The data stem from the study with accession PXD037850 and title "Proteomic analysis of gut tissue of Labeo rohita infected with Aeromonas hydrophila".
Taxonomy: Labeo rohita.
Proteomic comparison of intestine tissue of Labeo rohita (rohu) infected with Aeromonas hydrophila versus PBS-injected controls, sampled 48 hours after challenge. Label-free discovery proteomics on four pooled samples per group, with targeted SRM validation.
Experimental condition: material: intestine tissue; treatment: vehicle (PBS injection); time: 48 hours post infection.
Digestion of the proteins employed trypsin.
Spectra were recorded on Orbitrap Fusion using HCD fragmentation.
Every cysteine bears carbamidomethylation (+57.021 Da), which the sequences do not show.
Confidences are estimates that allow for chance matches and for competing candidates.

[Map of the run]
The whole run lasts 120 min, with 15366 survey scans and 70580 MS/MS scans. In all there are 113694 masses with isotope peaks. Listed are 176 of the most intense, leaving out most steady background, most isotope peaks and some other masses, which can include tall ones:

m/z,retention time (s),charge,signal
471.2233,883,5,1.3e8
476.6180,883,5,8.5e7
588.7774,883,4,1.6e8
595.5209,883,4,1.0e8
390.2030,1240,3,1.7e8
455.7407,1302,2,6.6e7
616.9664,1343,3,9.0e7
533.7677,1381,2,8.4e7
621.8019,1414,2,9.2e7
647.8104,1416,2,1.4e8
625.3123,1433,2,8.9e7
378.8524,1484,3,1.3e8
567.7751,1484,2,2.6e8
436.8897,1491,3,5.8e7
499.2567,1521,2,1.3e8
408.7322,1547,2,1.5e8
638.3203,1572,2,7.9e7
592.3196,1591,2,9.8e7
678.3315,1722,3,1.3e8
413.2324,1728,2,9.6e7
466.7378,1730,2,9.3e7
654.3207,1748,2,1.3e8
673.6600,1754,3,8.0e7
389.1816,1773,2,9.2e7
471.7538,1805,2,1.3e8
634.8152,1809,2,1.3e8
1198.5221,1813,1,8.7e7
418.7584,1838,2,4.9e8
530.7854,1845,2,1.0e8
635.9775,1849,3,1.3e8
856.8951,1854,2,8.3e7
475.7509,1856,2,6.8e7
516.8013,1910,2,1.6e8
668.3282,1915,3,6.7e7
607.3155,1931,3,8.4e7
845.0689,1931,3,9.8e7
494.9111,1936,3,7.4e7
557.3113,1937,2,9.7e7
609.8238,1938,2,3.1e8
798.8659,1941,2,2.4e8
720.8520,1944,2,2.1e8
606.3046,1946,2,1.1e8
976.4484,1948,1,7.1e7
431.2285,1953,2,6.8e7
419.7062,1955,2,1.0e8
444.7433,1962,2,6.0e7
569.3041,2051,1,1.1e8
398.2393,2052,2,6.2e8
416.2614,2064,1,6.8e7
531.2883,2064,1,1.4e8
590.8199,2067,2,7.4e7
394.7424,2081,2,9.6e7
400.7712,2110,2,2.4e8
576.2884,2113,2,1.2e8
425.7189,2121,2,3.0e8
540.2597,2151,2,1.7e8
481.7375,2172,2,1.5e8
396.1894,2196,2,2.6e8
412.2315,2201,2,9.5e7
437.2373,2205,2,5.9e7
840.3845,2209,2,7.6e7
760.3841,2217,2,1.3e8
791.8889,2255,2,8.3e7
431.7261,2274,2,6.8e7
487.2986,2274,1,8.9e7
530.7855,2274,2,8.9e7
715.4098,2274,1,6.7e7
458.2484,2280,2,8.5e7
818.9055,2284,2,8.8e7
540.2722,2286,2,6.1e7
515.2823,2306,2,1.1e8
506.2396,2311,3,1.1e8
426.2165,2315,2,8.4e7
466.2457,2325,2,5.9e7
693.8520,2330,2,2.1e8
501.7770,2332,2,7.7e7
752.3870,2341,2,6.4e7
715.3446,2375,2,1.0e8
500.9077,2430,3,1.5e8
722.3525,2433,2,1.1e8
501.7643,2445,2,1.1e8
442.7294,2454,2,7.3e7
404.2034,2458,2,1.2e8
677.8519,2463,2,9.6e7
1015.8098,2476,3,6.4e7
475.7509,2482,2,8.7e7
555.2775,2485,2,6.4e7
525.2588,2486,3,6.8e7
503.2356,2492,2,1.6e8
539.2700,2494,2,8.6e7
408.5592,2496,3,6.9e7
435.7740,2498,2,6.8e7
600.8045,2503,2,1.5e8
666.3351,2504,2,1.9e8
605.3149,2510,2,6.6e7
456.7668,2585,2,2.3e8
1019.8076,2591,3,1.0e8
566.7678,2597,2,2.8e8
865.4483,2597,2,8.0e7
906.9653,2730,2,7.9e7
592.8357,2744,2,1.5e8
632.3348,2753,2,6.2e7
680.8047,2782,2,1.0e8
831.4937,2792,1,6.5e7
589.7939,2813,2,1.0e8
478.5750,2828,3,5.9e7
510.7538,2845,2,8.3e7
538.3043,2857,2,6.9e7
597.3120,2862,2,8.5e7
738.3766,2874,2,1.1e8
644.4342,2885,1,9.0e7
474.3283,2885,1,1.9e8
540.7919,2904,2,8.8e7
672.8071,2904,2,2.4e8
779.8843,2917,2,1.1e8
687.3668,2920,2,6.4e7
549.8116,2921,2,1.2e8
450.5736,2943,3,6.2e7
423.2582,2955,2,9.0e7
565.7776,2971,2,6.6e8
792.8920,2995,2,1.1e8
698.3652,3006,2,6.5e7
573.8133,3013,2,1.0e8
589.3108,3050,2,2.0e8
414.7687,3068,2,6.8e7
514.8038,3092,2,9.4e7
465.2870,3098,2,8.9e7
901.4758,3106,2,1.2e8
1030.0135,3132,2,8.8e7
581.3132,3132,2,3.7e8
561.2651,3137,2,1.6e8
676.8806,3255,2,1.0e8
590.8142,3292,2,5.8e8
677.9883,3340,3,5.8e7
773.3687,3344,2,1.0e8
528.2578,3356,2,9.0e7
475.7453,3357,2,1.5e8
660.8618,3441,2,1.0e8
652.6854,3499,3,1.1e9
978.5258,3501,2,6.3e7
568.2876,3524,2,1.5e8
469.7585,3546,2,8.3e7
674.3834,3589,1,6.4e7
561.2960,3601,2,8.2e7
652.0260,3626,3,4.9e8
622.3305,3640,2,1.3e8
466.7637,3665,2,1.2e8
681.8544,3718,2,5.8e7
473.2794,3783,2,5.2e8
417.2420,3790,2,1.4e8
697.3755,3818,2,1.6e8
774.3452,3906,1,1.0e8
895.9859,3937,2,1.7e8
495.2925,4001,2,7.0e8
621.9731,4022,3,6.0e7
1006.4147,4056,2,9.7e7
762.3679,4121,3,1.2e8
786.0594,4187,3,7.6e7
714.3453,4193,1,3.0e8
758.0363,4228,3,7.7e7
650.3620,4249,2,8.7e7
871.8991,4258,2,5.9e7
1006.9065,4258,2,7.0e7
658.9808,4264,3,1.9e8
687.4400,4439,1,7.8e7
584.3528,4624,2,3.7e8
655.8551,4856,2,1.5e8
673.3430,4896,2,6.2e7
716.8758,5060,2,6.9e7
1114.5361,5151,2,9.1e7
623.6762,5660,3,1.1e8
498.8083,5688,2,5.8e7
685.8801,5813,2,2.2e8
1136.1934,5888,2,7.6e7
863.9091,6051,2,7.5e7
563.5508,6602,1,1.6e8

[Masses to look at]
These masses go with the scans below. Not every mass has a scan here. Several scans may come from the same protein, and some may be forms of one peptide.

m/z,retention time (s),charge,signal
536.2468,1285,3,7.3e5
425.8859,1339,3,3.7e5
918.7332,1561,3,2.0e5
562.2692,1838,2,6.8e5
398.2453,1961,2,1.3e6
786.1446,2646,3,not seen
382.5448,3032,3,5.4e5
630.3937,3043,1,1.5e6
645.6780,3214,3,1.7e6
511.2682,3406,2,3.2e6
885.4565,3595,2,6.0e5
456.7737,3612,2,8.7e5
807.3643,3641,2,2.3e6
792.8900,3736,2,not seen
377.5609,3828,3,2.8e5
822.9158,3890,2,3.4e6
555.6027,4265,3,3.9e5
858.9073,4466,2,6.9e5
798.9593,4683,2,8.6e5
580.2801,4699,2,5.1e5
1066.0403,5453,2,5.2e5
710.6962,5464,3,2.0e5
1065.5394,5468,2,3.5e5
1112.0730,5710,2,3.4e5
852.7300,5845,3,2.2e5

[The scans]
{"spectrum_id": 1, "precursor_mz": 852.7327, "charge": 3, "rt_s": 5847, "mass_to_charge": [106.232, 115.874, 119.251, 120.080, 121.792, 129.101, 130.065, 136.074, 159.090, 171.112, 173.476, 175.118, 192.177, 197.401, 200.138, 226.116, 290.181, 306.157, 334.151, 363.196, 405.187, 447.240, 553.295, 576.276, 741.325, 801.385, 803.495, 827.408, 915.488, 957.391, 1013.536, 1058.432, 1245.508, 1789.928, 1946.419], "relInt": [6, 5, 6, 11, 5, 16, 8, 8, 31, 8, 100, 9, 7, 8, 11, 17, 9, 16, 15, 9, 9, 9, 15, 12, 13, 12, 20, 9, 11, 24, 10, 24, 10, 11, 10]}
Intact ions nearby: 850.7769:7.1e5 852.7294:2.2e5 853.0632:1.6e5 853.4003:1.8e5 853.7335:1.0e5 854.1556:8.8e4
Ranking:
1. WFIEPQLVDPSWTSEMQDGYK: 90%
Fragment assignments: {"120.08": "Imm-F", "129.10": "y1-H2O", "136.07": "Imm-Y", "159.09": "Imm-W", "306.16": "a2", "334.15": "b2", "447.24": "b3", "553.30": "PQLVD internal", "576.28": "b4", "741.33": "y6", "801.39": "b6", "957.39": "y8", "1013.54": "b8", "1058.43": "y9"}

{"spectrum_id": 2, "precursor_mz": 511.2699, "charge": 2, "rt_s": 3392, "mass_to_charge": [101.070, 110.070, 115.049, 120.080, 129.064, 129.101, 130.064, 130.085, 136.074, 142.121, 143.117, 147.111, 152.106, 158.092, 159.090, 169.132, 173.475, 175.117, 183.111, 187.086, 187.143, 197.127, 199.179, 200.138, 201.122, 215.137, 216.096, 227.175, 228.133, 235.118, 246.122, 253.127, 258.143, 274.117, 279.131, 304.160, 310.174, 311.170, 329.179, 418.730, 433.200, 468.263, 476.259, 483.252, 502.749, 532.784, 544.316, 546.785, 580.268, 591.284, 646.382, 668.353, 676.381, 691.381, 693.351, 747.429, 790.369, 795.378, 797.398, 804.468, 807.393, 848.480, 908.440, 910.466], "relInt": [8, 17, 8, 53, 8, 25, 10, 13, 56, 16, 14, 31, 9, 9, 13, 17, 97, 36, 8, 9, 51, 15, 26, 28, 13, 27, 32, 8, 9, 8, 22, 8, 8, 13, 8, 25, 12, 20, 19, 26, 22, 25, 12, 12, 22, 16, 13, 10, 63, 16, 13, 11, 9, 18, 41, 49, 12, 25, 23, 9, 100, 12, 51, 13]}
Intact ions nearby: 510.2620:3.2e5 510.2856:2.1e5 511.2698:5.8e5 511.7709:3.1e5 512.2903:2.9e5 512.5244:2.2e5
Ranking:
1. LTNLFEER: 99%
Fragment assignments: {"120.08": "Imm-F", "158.09": "y1-NH3", "175.12": "y1", "187.14": "a2", "197.13": "b2-H2O", "215.14": "b2", "304.16": "y2", "311.17": "b3-H2O", "329.18": "b3", "433.20": "y3", "502.75": "parent-NH3++", "580.27": "y4", "693.35": "y5", "790.37": "y6-NH3", "807.39": "y6", "908.44": "y7"}

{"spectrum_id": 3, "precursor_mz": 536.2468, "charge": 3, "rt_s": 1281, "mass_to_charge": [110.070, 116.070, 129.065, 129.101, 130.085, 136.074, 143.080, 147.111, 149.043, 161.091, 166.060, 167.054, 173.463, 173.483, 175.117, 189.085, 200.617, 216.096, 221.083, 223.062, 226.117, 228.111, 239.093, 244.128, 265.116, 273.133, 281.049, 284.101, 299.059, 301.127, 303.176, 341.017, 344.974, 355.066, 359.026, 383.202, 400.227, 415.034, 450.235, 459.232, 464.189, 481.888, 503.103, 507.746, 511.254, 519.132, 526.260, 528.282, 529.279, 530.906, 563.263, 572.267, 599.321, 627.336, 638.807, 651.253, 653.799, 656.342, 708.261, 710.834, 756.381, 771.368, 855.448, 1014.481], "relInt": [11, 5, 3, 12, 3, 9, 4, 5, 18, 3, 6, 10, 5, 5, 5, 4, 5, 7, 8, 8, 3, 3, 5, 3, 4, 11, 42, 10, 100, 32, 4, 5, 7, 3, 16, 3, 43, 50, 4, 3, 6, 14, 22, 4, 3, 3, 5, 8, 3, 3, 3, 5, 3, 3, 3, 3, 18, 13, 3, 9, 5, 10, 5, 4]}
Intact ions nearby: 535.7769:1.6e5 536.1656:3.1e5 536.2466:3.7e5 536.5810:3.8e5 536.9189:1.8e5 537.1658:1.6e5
Ranking:
1. YHYEDKDGAQPAGR: 99%
Fragment assignments: {"110.07": "Imm-H", "136.07": "Imm-Y", "175.12": "y1", "200.62": "y4++", "226.12": "PAG internal", "273.13": "a2", "301.13": "b2", "303.18": "y3", "383.20": "y4-NH3", "400.23": "y4", "450.24": "y9++", "464.19": "b3", "481.89": "y13+++", "507.75": "y10++", "511.25": "y5-NH3", "528.28": "y5", "563.26": "y11-H2O++", "572.27": "y11++", "599.32": "y6", "653.80": "y12++", "656.34": "y7", "708.26": "b5", "771.37": "y8", "1014.48": "y10"}

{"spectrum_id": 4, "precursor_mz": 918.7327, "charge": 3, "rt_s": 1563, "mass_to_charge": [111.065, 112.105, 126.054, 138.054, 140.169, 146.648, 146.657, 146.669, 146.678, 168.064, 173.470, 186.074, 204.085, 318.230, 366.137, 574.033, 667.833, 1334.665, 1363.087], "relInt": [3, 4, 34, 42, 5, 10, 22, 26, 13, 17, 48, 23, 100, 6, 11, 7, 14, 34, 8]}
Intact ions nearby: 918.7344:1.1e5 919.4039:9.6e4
Ranking: none found

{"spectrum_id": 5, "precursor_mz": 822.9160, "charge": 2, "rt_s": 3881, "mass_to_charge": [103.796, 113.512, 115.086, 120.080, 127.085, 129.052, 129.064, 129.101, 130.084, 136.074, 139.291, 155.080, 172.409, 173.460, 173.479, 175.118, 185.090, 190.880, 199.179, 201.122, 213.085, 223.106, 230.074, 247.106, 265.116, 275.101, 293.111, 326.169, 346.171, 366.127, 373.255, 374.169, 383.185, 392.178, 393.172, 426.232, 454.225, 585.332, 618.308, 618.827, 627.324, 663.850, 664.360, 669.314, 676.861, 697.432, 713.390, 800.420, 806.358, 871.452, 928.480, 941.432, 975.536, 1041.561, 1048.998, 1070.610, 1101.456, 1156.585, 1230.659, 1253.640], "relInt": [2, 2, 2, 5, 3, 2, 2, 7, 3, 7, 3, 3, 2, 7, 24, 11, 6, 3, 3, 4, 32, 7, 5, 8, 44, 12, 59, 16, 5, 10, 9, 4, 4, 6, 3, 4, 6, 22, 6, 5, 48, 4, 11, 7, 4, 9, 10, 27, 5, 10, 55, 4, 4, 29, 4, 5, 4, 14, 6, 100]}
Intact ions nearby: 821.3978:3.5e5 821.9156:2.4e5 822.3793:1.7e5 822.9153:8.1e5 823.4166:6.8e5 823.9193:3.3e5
Ranking:
1. EYVPDLGASQPDVVR: 99%
Fragment assignments: {"129.06": "GA internal", "136.07": "Imm-Y", "175.12": "y1", "185.09": "PD-CO internal", "213.09": "PD internal", "265.12": "a2", "275.10": "b2-H2O", "293.11": "b2", "326.17": "PDL internal", "373.26": "y3", "374.17": "b3-H2O", "392.18": "b3", "454.23": "PDLGA internal", "585.33": "y5", "627.32": "y12++", "676.86": "y13++", "713.39": "y6", "800.42": "y7", "871.45": "y8", "928.48": "y9", "1041.56": "y10", "1156.59": "y11", "1253.64": "y12"}

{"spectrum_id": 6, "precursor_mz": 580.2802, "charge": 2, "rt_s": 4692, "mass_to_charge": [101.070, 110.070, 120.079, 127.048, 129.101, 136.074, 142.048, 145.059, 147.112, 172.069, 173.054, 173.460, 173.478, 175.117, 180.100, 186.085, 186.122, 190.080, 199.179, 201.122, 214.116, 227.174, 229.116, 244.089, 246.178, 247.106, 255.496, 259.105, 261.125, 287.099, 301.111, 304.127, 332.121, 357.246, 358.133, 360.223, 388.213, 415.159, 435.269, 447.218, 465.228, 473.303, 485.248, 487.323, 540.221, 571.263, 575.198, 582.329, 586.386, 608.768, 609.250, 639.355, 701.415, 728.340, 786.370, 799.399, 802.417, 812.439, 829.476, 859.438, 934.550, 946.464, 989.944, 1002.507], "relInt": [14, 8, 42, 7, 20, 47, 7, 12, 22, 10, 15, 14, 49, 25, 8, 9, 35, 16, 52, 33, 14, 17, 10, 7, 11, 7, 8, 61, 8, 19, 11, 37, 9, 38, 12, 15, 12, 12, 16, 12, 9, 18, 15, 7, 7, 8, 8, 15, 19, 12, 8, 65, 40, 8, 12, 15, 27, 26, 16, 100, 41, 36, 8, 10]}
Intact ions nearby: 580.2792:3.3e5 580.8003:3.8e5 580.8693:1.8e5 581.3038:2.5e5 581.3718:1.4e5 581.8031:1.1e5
Ranking:
1. DGQGYGFFLR: 99%
Fragment assignments: {"101.07": "Imm-Q", "120.08": "Imm-F", "136.07": "Imm-Y", "145.06": "a2", "173.05": "b2", "175.12": "y1", "301.11": "b3", "358.13": "b4", "435.27": "y3", "571.26": "parent-H2O++", "582.33": "y4", "639.36": "y5", "802.42": "y6", "859.44": "y7"}

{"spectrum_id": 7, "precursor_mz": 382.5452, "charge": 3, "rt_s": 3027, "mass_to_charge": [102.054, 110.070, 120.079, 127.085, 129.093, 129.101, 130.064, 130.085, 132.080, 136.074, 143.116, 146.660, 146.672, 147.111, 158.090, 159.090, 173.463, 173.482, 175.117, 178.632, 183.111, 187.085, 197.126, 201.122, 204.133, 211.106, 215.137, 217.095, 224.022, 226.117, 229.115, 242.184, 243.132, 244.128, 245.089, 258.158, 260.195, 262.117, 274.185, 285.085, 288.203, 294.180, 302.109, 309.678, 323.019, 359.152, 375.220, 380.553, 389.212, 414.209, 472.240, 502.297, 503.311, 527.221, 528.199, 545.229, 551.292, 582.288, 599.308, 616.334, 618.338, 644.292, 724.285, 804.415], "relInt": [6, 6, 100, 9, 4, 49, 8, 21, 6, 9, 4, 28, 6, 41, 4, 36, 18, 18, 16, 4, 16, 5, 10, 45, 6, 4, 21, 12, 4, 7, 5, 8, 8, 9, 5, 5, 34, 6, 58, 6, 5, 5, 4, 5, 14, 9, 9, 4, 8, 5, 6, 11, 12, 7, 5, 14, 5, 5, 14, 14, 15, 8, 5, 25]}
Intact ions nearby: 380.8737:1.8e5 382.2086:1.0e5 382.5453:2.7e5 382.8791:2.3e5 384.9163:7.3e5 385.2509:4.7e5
Ranking:
1. LEVWDKDLK: 99%
Fragment assignments: {"102.05": "Imm-E", "129.10": "y1-H2O", "130.09": "y1-NH3", "147.11": "y1", "159.09": "Imm-W", "215.14": "a2", "242.18": "y2-H2O", "243.13": "b2", "260.20": "y2", "309.68": "y5++", "359.15": "DKD internal", "375.22": "y3", "472.24": "DKDL internal", "503.31": "y4", "545.23": "WDKD internal", "618.34": "y5", "804.42": "y6"}

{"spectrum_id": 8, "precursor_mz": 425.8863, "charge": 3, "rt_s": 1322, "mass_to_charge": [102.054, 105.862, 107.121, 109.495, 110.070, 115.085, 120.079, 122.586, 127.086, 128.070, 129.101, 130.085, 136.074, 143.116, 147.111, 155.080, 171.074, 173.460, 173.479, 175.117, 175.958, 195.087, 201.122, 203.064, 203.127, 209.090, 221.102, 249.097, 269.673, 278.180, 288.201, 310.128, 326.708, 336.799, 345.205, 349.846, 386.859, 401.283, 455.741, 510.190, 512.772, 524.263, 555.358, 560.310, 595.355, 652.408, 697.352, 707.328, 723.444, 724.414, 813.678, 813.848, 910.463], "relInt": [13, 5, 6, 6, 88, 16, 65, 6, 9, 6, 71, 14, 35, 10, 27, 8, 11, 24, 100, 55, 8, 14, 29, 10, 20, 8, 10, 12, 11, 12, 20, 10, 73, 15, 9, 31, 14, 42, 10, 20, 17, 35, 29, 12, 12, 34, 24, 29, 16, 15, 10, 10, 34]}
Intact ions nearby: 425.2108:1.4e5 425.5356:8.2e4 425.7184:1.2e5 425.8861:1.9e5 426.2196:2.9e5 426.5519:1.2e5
Ranking:
1. VEHGEEGHLIR: 99%
Fragment assignments: {"102.05": "Imm-E", "110.07": "Imm-H", "175.12": "y1", "201.12": "a2", "269.67": "y4++", "288.20": "y2", "349.85": "y9+++", "401.28": "y3", "455.74": "y8++", "524.26": "y9++", "595.36": "y5", "724.41": "y6", "910.46": "y8"}

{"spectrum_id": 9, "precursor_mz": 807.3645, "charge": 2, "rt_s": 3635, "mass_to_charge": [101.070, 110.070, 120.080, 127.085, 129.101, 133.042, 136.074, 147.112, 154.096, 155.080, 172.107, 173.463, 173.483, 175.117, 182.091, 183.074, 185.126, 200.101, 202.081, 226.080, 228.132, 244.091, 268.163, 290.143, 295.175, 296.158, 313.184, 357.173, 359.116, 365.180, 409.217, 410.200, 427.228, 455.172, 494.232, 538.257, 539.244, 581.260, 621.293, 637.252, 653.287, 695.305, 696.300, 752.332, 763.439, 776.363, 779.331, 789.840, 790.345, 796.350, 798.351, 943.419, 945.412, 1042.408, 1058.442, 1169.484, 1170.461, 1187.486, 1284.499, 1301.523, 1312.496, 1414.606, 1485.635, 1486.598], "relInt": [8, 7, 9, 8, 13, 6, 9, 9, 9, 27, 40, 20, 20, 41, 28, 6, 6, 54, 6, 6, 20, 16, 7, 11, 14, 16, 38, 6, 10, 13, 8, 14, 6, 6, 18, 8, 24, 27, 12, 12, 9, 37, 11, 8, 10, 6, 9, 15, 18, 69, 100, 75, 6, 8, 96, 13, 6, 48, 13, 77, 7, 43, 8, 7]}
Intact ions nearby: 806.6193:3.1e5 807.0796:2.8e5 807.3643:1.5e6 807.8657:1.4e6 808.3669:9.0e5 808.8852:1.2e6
Ranking:
1. QALNEDFTNSGFDR: 99%
Fragment assignments: {"101.07": "a1", "120.08": "Imm-F", "172.11": "a2", "175.12": "y1", "182.09": "b2-H2O", "183.07": "b2-NH3", "185.13": "AL internal", "200.10": "b2", "202.08": "NS internal", "226.08": "NE-H2O internal", "228.13": "LN internal", "244.09": "NE internal", "290.14": "y2", "295.18": "b3-H2O", "296.16": "b3-NH3", "313.18": "b3", "357.17": "LNE internal", "359.12": "NED internal", "409.22": "b4-H2O", "410.20": "b4-NH3", "427.23": "b4", "494.23": "y4", "538.26": "b5-H2O", "539.24": "b5-NH3", "581.26": "y5", "653.29": "b6-H2O", "695.31": "y6", "779.33": "y7-NH3", "796.35": "y7", "798.35": "parent-H2O++", "943.42": "y8", "1058.44": "y9", "1169.48": "y10-H2O", "1170.46": "y10-NH3", "1187.49": "y10", "1284.50": "y11-NH3", "1301.52": "y11", "1414.61": "y12", "1485.64": "y13"}

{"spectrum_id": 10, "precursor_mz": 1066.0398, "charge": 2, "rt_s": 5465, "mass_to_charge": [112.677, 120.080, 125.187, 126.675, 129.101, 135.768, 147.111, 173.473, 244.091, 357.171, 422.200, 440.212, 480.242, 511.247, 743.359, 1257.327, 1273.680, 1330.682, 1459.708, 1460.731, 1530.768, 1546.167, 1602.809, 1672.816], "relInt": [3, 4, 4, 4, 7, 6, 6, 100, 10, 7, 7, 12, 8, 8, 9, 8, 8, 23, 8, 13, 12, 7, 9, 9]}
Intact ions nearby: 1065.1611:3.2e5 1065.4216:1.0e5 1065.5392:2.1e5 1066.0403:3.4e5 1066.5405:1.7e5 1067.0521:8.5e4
Ranking:
1. ENLTAAAEGPLQQEVVDAFK at M+1: 90%
Fragment assignments: {"120.08": "Imm-F", "129.10": "y1-H2O", "147.11": "y1", "244.09": "b2", "357.17": "b3", "440.21": "b4-H2O", "480.24": "y4", "511.25": "b5-H2O", "1273.68": "y11", "1330.68": "y12", "1459.71": "y13", "1530.77": "y14", "1672.82": "y16"}

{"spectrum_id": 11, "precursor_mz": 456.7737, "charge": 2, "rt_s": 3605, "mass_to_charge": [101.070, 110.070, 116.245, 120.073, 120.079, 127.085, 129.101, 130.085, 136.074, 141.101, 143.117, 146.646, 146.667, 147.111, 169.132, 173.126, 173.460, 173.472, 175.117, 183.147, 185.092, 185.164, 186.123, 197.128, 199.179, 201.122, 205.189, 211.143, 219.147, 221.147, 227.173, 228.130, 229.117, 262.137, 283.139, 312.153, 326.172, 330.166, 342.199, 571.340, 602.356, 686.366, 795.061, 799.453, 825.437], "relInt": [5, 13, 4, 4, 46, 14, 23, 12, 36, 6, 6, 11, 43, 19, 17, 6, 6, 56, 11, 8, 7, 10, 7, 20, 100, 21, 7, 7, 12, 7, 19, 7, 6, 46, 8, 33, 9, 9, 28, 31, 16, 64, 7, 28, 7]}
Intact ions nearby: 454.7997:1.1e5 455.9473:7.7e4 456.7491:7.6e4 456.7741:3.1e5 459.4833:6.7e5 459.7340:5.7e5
Ranking:
1. LLDIPVDK: 99%
Fragment assignments: {"129.10": "y1-H2O", "130.09": "y1-NH3", "147.11": "y1", "169.13": "PV-CO internal", "183.15": "IP-CO internal", "197.13": "PV internal", "199.18": "a2", "201.12": "LD-CO internal", "211.14": "IP internal", "227.17": "b2", "229.12": "LD internal", "262.14": "y2", "312.15": "PVD internal", "342.20": "b3", "571.34": "y5", "686.37": "y6", "799.45": "y7"}

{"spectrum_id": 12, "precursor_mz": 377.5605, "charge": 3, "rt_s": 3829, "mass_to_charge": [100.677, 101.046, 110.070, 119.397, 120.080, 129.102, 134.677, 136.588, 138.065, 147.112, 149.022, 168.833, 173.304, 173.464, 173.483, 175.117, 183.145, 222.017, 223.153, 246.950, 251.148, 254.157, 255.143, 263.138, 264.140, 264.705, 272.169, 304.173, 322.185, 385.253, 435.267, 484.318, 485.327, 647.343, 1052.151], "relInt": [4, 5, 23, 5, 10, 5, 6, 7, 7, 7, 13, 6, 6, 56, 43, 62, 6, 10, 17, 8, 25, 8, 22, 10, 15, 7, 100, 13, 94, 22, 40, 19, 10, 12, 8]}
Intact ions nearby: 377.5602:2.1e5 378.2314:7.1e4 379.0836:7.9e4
Ranking:
1. ALHIPDVLPR: 99%
Fragment assignments: {"110.07": "Imm-H", "136.59": "y2++", "175.12": "y1", "223.15": "LH-CO internal", "251.15": "LH internal", "254.16": "y2-H2O", "255.14": "y2-NH3", "272.17": "y2", "304.17": "b3-H2O", "322.19": "b3", "385.25": "y3", "435.27": "b4", "484.32": "y4", "647.34": "b6"}

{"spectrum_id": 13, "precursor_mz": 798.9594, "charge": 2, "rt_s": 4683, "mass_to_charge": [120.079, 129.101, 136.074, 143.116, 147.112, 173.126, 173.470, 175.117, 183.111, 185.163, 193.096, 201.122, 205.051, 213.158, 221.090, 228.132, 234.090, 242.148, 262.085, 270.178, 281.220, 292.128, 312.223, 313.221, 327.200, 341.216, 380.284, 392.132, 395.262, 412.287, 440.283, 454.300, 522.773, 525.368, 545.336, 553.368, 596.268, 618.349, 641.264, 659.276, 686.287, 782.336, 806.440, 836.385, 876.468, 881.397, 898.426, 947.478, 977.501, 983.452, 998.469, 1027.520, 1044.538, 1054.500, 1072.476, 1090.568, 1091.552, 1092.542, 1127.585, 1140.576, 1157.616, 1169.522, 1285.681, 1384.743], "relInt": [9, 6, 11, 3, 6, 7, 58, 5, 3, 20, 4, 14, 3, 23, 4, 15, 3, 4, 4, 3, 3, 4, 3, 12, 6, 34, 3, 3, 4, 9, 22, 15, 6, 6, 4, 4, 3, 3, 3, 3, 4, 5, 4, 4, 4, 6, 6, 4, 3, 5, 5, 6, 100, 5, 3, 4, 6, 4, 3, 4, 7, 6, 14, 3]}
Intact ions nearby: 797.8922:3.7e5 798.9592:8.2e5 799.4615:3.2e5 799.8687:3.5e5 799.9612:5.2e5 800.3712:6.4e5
Ranking:
1. VLVGAIPSSNNWIVK: 99%
Fragment assignments: {"129.10": "y1-H2O", "147.11": "y1", "185.16": "a2", "213.16": "b2", "228.13": "VGA internal", "242.15": "GAI internal", "270.18": "LVG internal", "312.22": "b3", "341.22": "LVGA internal", "412.29": "a5", "440.28": "b5", "522.77": "y9++", "525.37": "a6", "545.34": "y4", "553.37": "b6", "686.29": "PSSNNW internal", "947.48": "y8", "1027.52": "y9-NH3", "1044.54": "y9", "1157.62": "y10", "1285.68": "y12", "1384.74": "y13"}

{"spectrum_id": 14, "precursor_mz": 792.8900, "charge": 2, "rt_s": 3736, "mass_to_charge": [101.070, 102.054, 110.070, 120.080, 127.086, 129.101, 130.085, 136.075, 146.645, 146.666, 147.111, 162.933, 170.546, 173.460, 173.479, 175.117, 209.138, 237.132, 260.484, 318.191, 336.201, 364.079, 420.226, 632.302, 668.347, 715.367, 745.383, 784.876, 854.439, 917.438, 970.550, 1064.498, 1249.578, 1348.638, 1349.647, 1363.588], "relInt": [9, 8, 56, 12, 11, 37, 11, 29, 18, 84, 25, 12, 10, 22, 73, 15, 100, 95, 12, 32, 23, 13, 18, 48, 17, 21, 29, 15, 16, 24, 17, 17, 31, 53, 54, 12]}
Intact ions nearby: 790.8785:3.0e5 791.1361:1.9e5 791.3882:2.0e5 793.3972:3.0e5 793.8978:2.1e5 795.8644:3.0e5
Ranking:
1. HVVANFGDLPDCIK: 90%
Fragment assignments: {"110.07": "Imm-H", "120.08": "Imm-F", "129.10": "y1-H2O", "130.09": "y1-NH3", "147.11": "y1", "209.14": "a2", "237.13": "b2", "318.19": "b3-H2O", "336.20": "b3", "420.23": "y3", "632.30": "y5", "668.35": "b6", "745.38": "y6", "917.44": "y8", "1064.50": "y9", "1249.58": "y11", "1348.64": "y12", "1349.65": "y12 isotope"}

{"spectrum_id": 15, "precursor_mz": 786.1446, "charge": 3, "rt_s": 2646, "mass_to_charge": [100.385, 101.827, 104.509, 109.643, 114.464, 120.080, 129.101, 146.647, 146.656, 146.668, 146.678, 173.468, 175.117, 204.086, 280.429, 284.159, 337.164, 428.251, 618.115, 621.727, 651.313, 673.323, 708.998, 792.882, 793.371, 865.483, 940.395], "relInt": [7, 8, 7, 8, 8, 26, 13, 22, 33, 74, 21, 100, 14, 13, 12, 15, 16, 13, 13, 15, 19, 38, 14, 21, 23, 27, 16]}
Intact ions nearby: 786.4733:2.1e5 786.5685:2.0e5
Ranking: unknown

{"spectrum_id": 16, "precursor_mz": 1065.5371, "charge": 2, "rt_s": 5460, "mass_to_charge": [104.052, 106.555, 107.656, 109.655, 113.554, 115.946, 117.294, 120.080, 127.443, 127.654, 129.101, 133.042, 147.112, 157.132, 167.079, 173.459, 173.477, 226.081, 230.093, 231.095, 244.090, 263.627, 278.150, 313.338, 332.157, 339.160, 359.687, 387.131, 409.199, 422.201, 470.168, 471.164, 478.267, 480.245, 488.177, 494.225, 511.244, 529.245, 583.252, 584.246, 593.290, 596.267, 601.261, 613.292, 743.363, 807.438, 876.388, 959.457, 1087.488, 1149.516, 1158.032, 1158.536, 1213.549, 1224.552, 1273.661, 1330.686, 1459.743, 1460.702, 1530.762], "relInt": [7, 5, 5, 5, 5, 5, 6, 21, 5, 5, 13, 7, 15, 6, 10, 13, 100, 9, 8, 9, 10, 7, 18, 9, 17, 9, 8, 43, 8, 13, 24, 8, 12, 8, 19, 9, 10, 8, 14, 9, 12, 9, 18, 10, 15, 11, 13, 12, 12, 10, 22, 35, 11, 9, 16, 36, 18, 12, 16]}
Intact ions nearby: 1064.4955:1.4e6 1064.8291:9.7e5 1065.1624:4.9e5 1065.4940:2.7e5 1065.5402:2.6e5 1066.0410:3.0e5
Ranking:
1. ENLTAAAEGPLQQEVVDAFK: 90%
Fragment assignments: {"120.08": "Imm-F", "129.10": "y1-H2O", "147.11": "y1", "226.08": "b2-H2O", "244.09": "b2", "339.16": "b3-H2O", "480.25": "y4", "511.24": "b5-H2O", "807.44": "y7", "1273.66": "y11", "1330.69": "y12", "1459.74": "y13", "1530.76": "y14"}

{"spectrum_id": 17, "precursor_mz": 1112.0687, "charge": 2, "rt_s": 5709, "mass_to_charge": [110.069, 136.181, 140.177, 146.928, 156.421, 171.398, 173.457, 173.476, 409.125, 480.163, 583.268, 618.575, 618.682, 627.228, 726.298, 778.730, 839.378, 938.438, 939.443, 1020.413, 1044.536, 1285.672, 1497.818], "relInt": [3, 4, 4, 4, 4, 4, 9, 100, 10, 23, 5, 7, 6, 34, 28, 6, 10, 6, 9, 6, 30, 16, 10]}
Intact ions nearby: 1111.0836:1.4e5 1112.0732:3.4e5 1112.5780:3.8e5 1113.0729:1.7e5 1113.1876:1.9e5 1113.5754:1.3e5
Ranking:
1. CHQ[Ammonia-loss]AFVLVGAIPSSNNWIVK: 40%
Fragment assignments: {"110.07": "Imm-H", "409.13": "b3", "480.16": "b4", "627.23": "b5", "726.30": "b6", "839.38": "b7", "938.44": "b8", "1044.54": "y9", "1285.67": "y12", "1497.82": "y14"}

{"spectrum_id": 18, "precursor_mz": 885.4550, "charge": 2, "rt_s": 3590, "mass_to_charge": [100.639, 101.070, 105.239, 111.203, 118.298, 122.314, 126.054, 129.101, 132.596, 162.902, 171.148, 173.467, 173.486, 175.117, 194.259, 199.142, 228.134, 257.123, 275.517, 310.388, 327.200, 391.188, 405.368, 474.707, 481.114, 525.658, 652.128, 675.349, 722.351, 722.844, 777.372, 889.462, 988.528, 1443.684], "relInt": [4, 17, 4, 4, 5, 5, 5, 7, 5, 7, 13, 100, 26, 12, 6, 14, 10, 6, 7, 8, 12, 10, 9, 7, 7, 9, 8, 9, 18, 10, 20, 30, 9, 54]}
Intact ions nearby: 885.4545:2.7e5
Ranking:
1. VVQPNEDVTLNGIESR: 90%
Fragment assignments: {"101.07": "Imm-Q", "171.15": "a2", "175.12": "y1", "199.14": "b2", "327.20": "b3", "391.19": "y3", "722.35": "y13++", "777.37": "y14-H2O++", "889.46": "y8", "988.53": "y9", "1443.68": "y13"}

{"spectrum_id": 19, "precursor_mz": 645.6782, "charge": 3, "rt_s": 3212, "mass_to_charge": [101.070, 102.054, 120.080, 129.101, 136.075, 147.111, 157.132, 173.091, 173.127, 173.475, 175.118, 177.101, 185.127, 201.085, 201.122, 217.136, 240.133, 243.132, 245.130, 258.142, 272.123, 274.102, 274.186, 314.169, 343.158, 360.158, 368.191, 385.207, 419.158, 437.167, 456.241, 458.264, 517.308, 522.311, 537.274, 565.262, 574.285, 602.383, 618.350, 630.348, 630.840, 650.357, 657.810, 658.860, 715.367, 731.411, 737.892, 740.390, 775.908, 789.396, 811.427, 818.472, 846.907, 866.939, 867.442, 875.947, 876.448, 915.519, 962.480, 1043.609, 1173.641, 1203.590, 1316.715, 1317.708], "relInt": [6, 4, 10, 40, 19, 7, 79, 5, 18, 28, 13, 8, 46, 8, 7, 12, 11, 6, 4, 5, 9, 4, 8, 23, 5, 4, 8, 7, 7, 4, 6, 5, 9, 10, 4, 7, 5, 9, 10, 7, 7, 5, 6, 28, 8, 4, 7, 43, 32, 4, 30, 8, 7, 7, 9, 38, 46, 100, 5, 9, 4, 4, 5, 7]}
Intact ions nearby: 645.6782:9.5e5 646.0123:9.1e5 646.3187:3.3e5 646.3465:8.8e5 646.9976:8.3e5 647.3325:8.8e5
Ranking:
1. ALEAAYGSEKPSLTSAAIR: 99%
Fragment assignments: {"102.05": "Imm-E", "136.08": "Imm-Y", "157.13": "a2", "173.09": "EA-CO internal", "173.13": "SL-CO internal", "175.12": "y1", "185.13": "b2", "201.09": "EA internal", "201.12": "SL internal", "240.13": "EK-H2O internal", "243.13": "LE internal", "258.14": "EK internal", "272.12": "EAA internal", "274.10": "GSE internal", "314.17": "b3", "385.21": "b4", "437.17": "YGSE internal", "456.24": "b5", "458.26": "y9++", "517.31": "y5", "522.31": "y10++", "618.35": "y6", "630.35": "y12++", "658.86": "y13++", "740.39": "y14++", "775.91": "y15++", "811.43": "y16++", "818.47": "y8", "866.94": "y17-H2O++", "867.44": "y17-NH3++", "875.95": "y17++", "876.45": "y17++ isotope", "915.52": "y9", "1043.61": "y10", "1316.72": "y13", "1317.71": "y13 isotope"}

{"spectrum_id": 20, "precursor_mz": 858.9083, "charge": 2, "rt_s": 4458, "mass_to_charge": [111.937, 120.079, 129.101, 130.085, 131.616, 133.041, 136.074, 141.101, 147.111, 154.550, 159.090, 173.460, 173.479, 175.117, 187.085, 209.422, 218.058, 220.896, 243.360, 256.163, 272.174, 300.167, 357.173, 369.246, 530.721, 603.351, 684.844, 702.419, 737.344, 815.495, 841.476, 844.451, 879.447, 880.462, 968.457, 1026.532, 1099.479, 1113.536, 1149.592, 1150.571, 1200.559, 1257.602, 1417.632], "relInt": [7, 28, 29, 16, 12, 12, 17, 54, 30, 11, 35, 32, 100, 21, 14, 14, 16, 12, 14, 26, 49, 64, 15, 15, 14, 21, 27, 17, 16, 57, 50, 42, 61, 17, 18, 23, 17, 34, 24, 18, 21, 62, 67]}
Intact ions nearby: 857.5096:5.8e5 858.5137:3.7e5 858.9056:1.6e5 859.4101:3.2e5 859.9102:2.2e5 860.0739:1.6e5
Ranking:
1. IWCGSSFGGQTEFLK: 90%
Fragment assignments: {"120.08": "Imm-F", "129.10": "y1-H2O", "130.09": "y1-NH3", "133.04": "Imm-C(cam)", "147.11": "y1", "159.09": "Imm-W", "272.17": "a2", "300.17": "b2", "879.45": "y8", "1026.53": "y9", "1113.54": "y10", "1200.56": "y11", "1257.60": "y12", "1417.63": "y13"}

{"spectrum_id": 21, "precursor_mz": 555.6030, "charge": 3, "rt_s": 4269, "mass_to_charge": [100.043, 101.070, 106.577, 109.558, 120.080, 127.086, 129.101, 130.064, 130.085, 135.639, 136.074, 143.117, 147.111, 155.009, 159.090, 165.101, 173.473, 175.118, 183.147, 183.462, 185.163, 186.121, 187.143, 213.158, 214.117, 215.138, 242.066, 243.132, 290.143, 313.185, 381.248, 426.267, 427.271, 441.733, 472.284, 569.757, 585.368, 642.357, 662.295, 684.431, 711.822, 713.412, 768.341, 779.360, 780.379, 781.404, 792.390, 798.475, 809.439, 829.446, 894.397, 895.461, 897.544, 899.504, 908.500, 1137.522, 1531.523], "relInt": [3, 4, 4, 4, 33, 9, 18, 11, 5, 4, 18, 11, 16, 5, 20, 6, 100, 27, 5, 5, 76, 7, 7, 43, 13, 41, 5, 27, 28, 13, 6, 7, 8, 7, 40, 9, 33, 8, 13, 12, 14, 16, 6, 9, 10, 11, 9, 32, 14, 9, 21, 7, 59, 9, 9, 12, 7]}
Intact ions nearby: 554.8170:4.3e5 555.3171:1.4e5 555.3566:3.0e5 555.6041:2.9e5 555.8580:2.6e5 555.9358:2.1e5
Ranking:
1. LEVWDKDLNFDDR: 99%
Fragment assignments: {"120.08": "Imm-F", "159.09": "Imm-W", "175.12": "y1", "215.14": "a2", "243.13": "b2", "290.14": "y2", "662.30": "y10++", "711.82": "y11++", "779.36": "y6"}
Probably mixed in: VIVNVLPSIR, 2+, precursor 555.36. Ions: b2 213.16, b4 426.27, y4 472.28, y5 585.37, y6 684.43, y7 798.48, y8 897.54

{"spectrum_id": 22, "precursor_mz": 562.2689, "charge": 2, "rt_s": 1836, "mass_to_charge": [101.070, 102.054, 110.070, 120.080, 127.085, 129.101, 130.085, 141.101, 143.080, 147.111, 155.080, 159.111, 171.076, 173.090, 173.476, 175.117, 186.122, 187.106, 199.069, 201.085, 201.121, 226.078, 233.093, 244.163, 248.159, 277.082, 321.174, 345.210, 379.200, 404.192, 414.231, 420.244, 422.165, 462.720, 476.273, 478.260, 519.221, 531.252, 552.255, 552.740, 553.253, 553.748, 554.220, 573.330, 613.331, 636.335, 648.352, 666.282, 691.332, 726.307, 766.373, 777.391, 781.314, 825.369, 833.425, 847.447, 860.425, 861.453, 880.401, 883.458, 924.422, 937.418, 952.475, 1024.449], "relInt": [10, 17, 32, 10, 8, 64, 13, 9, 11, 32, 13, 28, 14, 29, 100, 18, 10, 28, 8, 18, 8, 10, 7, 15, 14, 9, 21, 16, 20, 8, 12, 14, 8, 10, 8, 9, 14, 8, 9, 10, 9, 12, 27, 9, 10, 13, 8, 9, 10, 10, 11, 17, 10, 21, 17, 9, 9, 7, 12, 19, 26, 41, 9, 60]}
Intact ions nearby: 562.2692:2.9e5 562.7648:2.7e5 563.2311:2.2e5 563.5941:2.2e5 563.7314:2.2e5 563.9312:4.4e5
Ranking:
1. VSGDESAVMTK: 99%
Fragment assignments: {"102.05": "Imm-E", "129.10": "y1-H2O", "130.09": "y1-NH3", "147.11": "y1", "159.11": "a2", "187.11": "b2", "248.16": "y2", "379.20": "y3", "478.26": "y4", "553.25": "parent-H2O++", "553.75": "parent-NH3++", "636.34": "y6", "880.40": "y8", "937.42": "y9", "1024.45": "y10"}
Probably mixed in: AEM[Oxidation]EDLVSSK, 2+, precursor 562.76. Ions: b2 201.09, y3 321.17, y4 420.24, y6 648.35, y7 777.39, y8 924.42

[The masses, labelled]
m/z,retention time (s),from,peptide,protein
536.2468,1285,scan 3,YHYEDKDGAQPAGR,Aflatoxin B1 aldehyde reductase member 4-like protein (A0A498LVN3)
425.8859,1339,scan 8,VEHGEEGHLIR,Na(+) H(+) exchange regulatory cofactor NHE-RF3 (A0A498LY27)
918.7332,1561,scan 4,unknown,-
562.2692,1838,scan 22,VSGDESAVMTK,Kunitz-type protease inhibitor 1 (A0ABQ8LUV4)
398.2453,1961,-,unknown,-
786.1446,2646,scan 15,unknown,-
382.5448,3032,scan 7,LEVWDKDLK,C2 domain-containing At1g53590-like protein (A0A498N366)
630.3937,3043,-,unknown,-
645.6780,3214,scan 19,ALEAAYGSEKPSLTSAAIR,Aflatoxin B1 aldehyde reductase member 4-like protein (A0A498LVN3)
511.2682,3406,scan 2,LTNLFEER,Zinc finger neuro-d4 (A0A498M4Q4)
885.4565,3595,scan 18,VVQPNEDVTLNGIESR,Kunitz-type protease inhibitor 1 (A0ABQ8LUV4)
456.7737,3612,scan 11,LLDIPVDK,Kunitz-type protease inhibitor 1 (A0ABQ8LUV4)
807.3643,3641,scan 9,QALNEDFTNSGFDR,Zinc finger neuro-d4 (A0A498M4Q4)
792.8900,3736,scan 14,HVVANFGDLPDCIK,Zinc finger neuro-d4 (A0A498M4Q4)
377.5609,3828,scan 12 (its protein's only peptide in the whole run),ALHIPDVLPR,Carboxypeptidase (A0A498MW59) (rests on one peptide)
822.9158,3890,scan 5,EYVPDLGASQPDVVR,Zinc finger neuro-d4 (A0A498M4Q4)
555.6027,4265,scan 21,LEVWDKDLNFDDR,C2 domain-containing At1g53590-like protein (A0A498N366)
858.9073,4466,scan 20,IWCGSSFGGQTEFLK,C2 domain-containing At1g53590-like protein (A0A498N366)
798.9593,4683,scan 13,VLVGAIPSSNNWIVK,Zinc finger neuro-d4 (A0A498M4Q4)
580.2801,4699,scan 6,DGQGYGFFLR,Na(+) H(+) exchange regulatory cofactor NHE-RF3 (A0A498LY27)
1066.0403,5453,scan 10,ENLTAAAEGPLQQEVVDAFK at M+1,Aflatoxin B1 aldehyde reductase member 4-like protein (A0A498LVN3)
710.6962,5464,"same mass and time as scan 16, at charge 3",ENLTAAAEGPLQQEVVDAFK,Aflatoxin B1 aldehyde reductase member 4-like protein (A0A498LVN3)
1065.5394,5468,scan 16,ENLTAAAEGPLQQEVVDAFK,Aflatoxin B1 aldehyde reductase member 4-like protein (A0A498LVN3)
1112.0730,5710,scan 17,CHQ[Ammonia-loss]AFVLVGAIPSSNNWIVK (only a guess),"Zinc finger neuro-d4 (A0A498M4Q4), if the peptide is right"
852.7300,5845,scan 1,WFIEPQLVDPSWTSEMQDGYK,Zinc finger neuro-d4 (A0A498M4Q4)

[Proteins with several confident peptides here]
- Scans 1, 2, 5, 9, 13 and 14: 6 peptides of Zinc finger neuro-d4 (ROHU_008613, A0A498M4Q4). These scans cover residues 378-391, 396-410, 451-471, 485-498, 540-547 and 553-567 of its 638 residues. Scan 17 may belong here too.
- Scans 3, 10, 16 and 19: 3 peptides of Aflatoxin B1 aldehyde reductase member 4-like protein (ROHU_010207, A0A498LVN3). These scans cover residues 166-179, 208-226 and 254-273 of its 288 residues.
- Scans 6 and 8: 2 peptides of Na(+) H(+) exchange regulatory cofactor NHE-RF3 (ROHU_029118, A0A498LY27). These scans cover residues 15-35 of its 513 residues.
- Scans 7, 20 and 21: 3 peptides of C2 domain-containing At1g53590-like protein (ROHU_020077, A0A498N366). These scans cover residues 53-67, 91-99 and 132-144 of its 293 residues.
- Scans 11, 18 and 22: 3 peptides of Kunitz-type protease inhibitor 1 (H4Q32_010676, A0ABQ8LUV4). These scans cover residues 143-158, 171-181 and 336-343 of its 485 residues.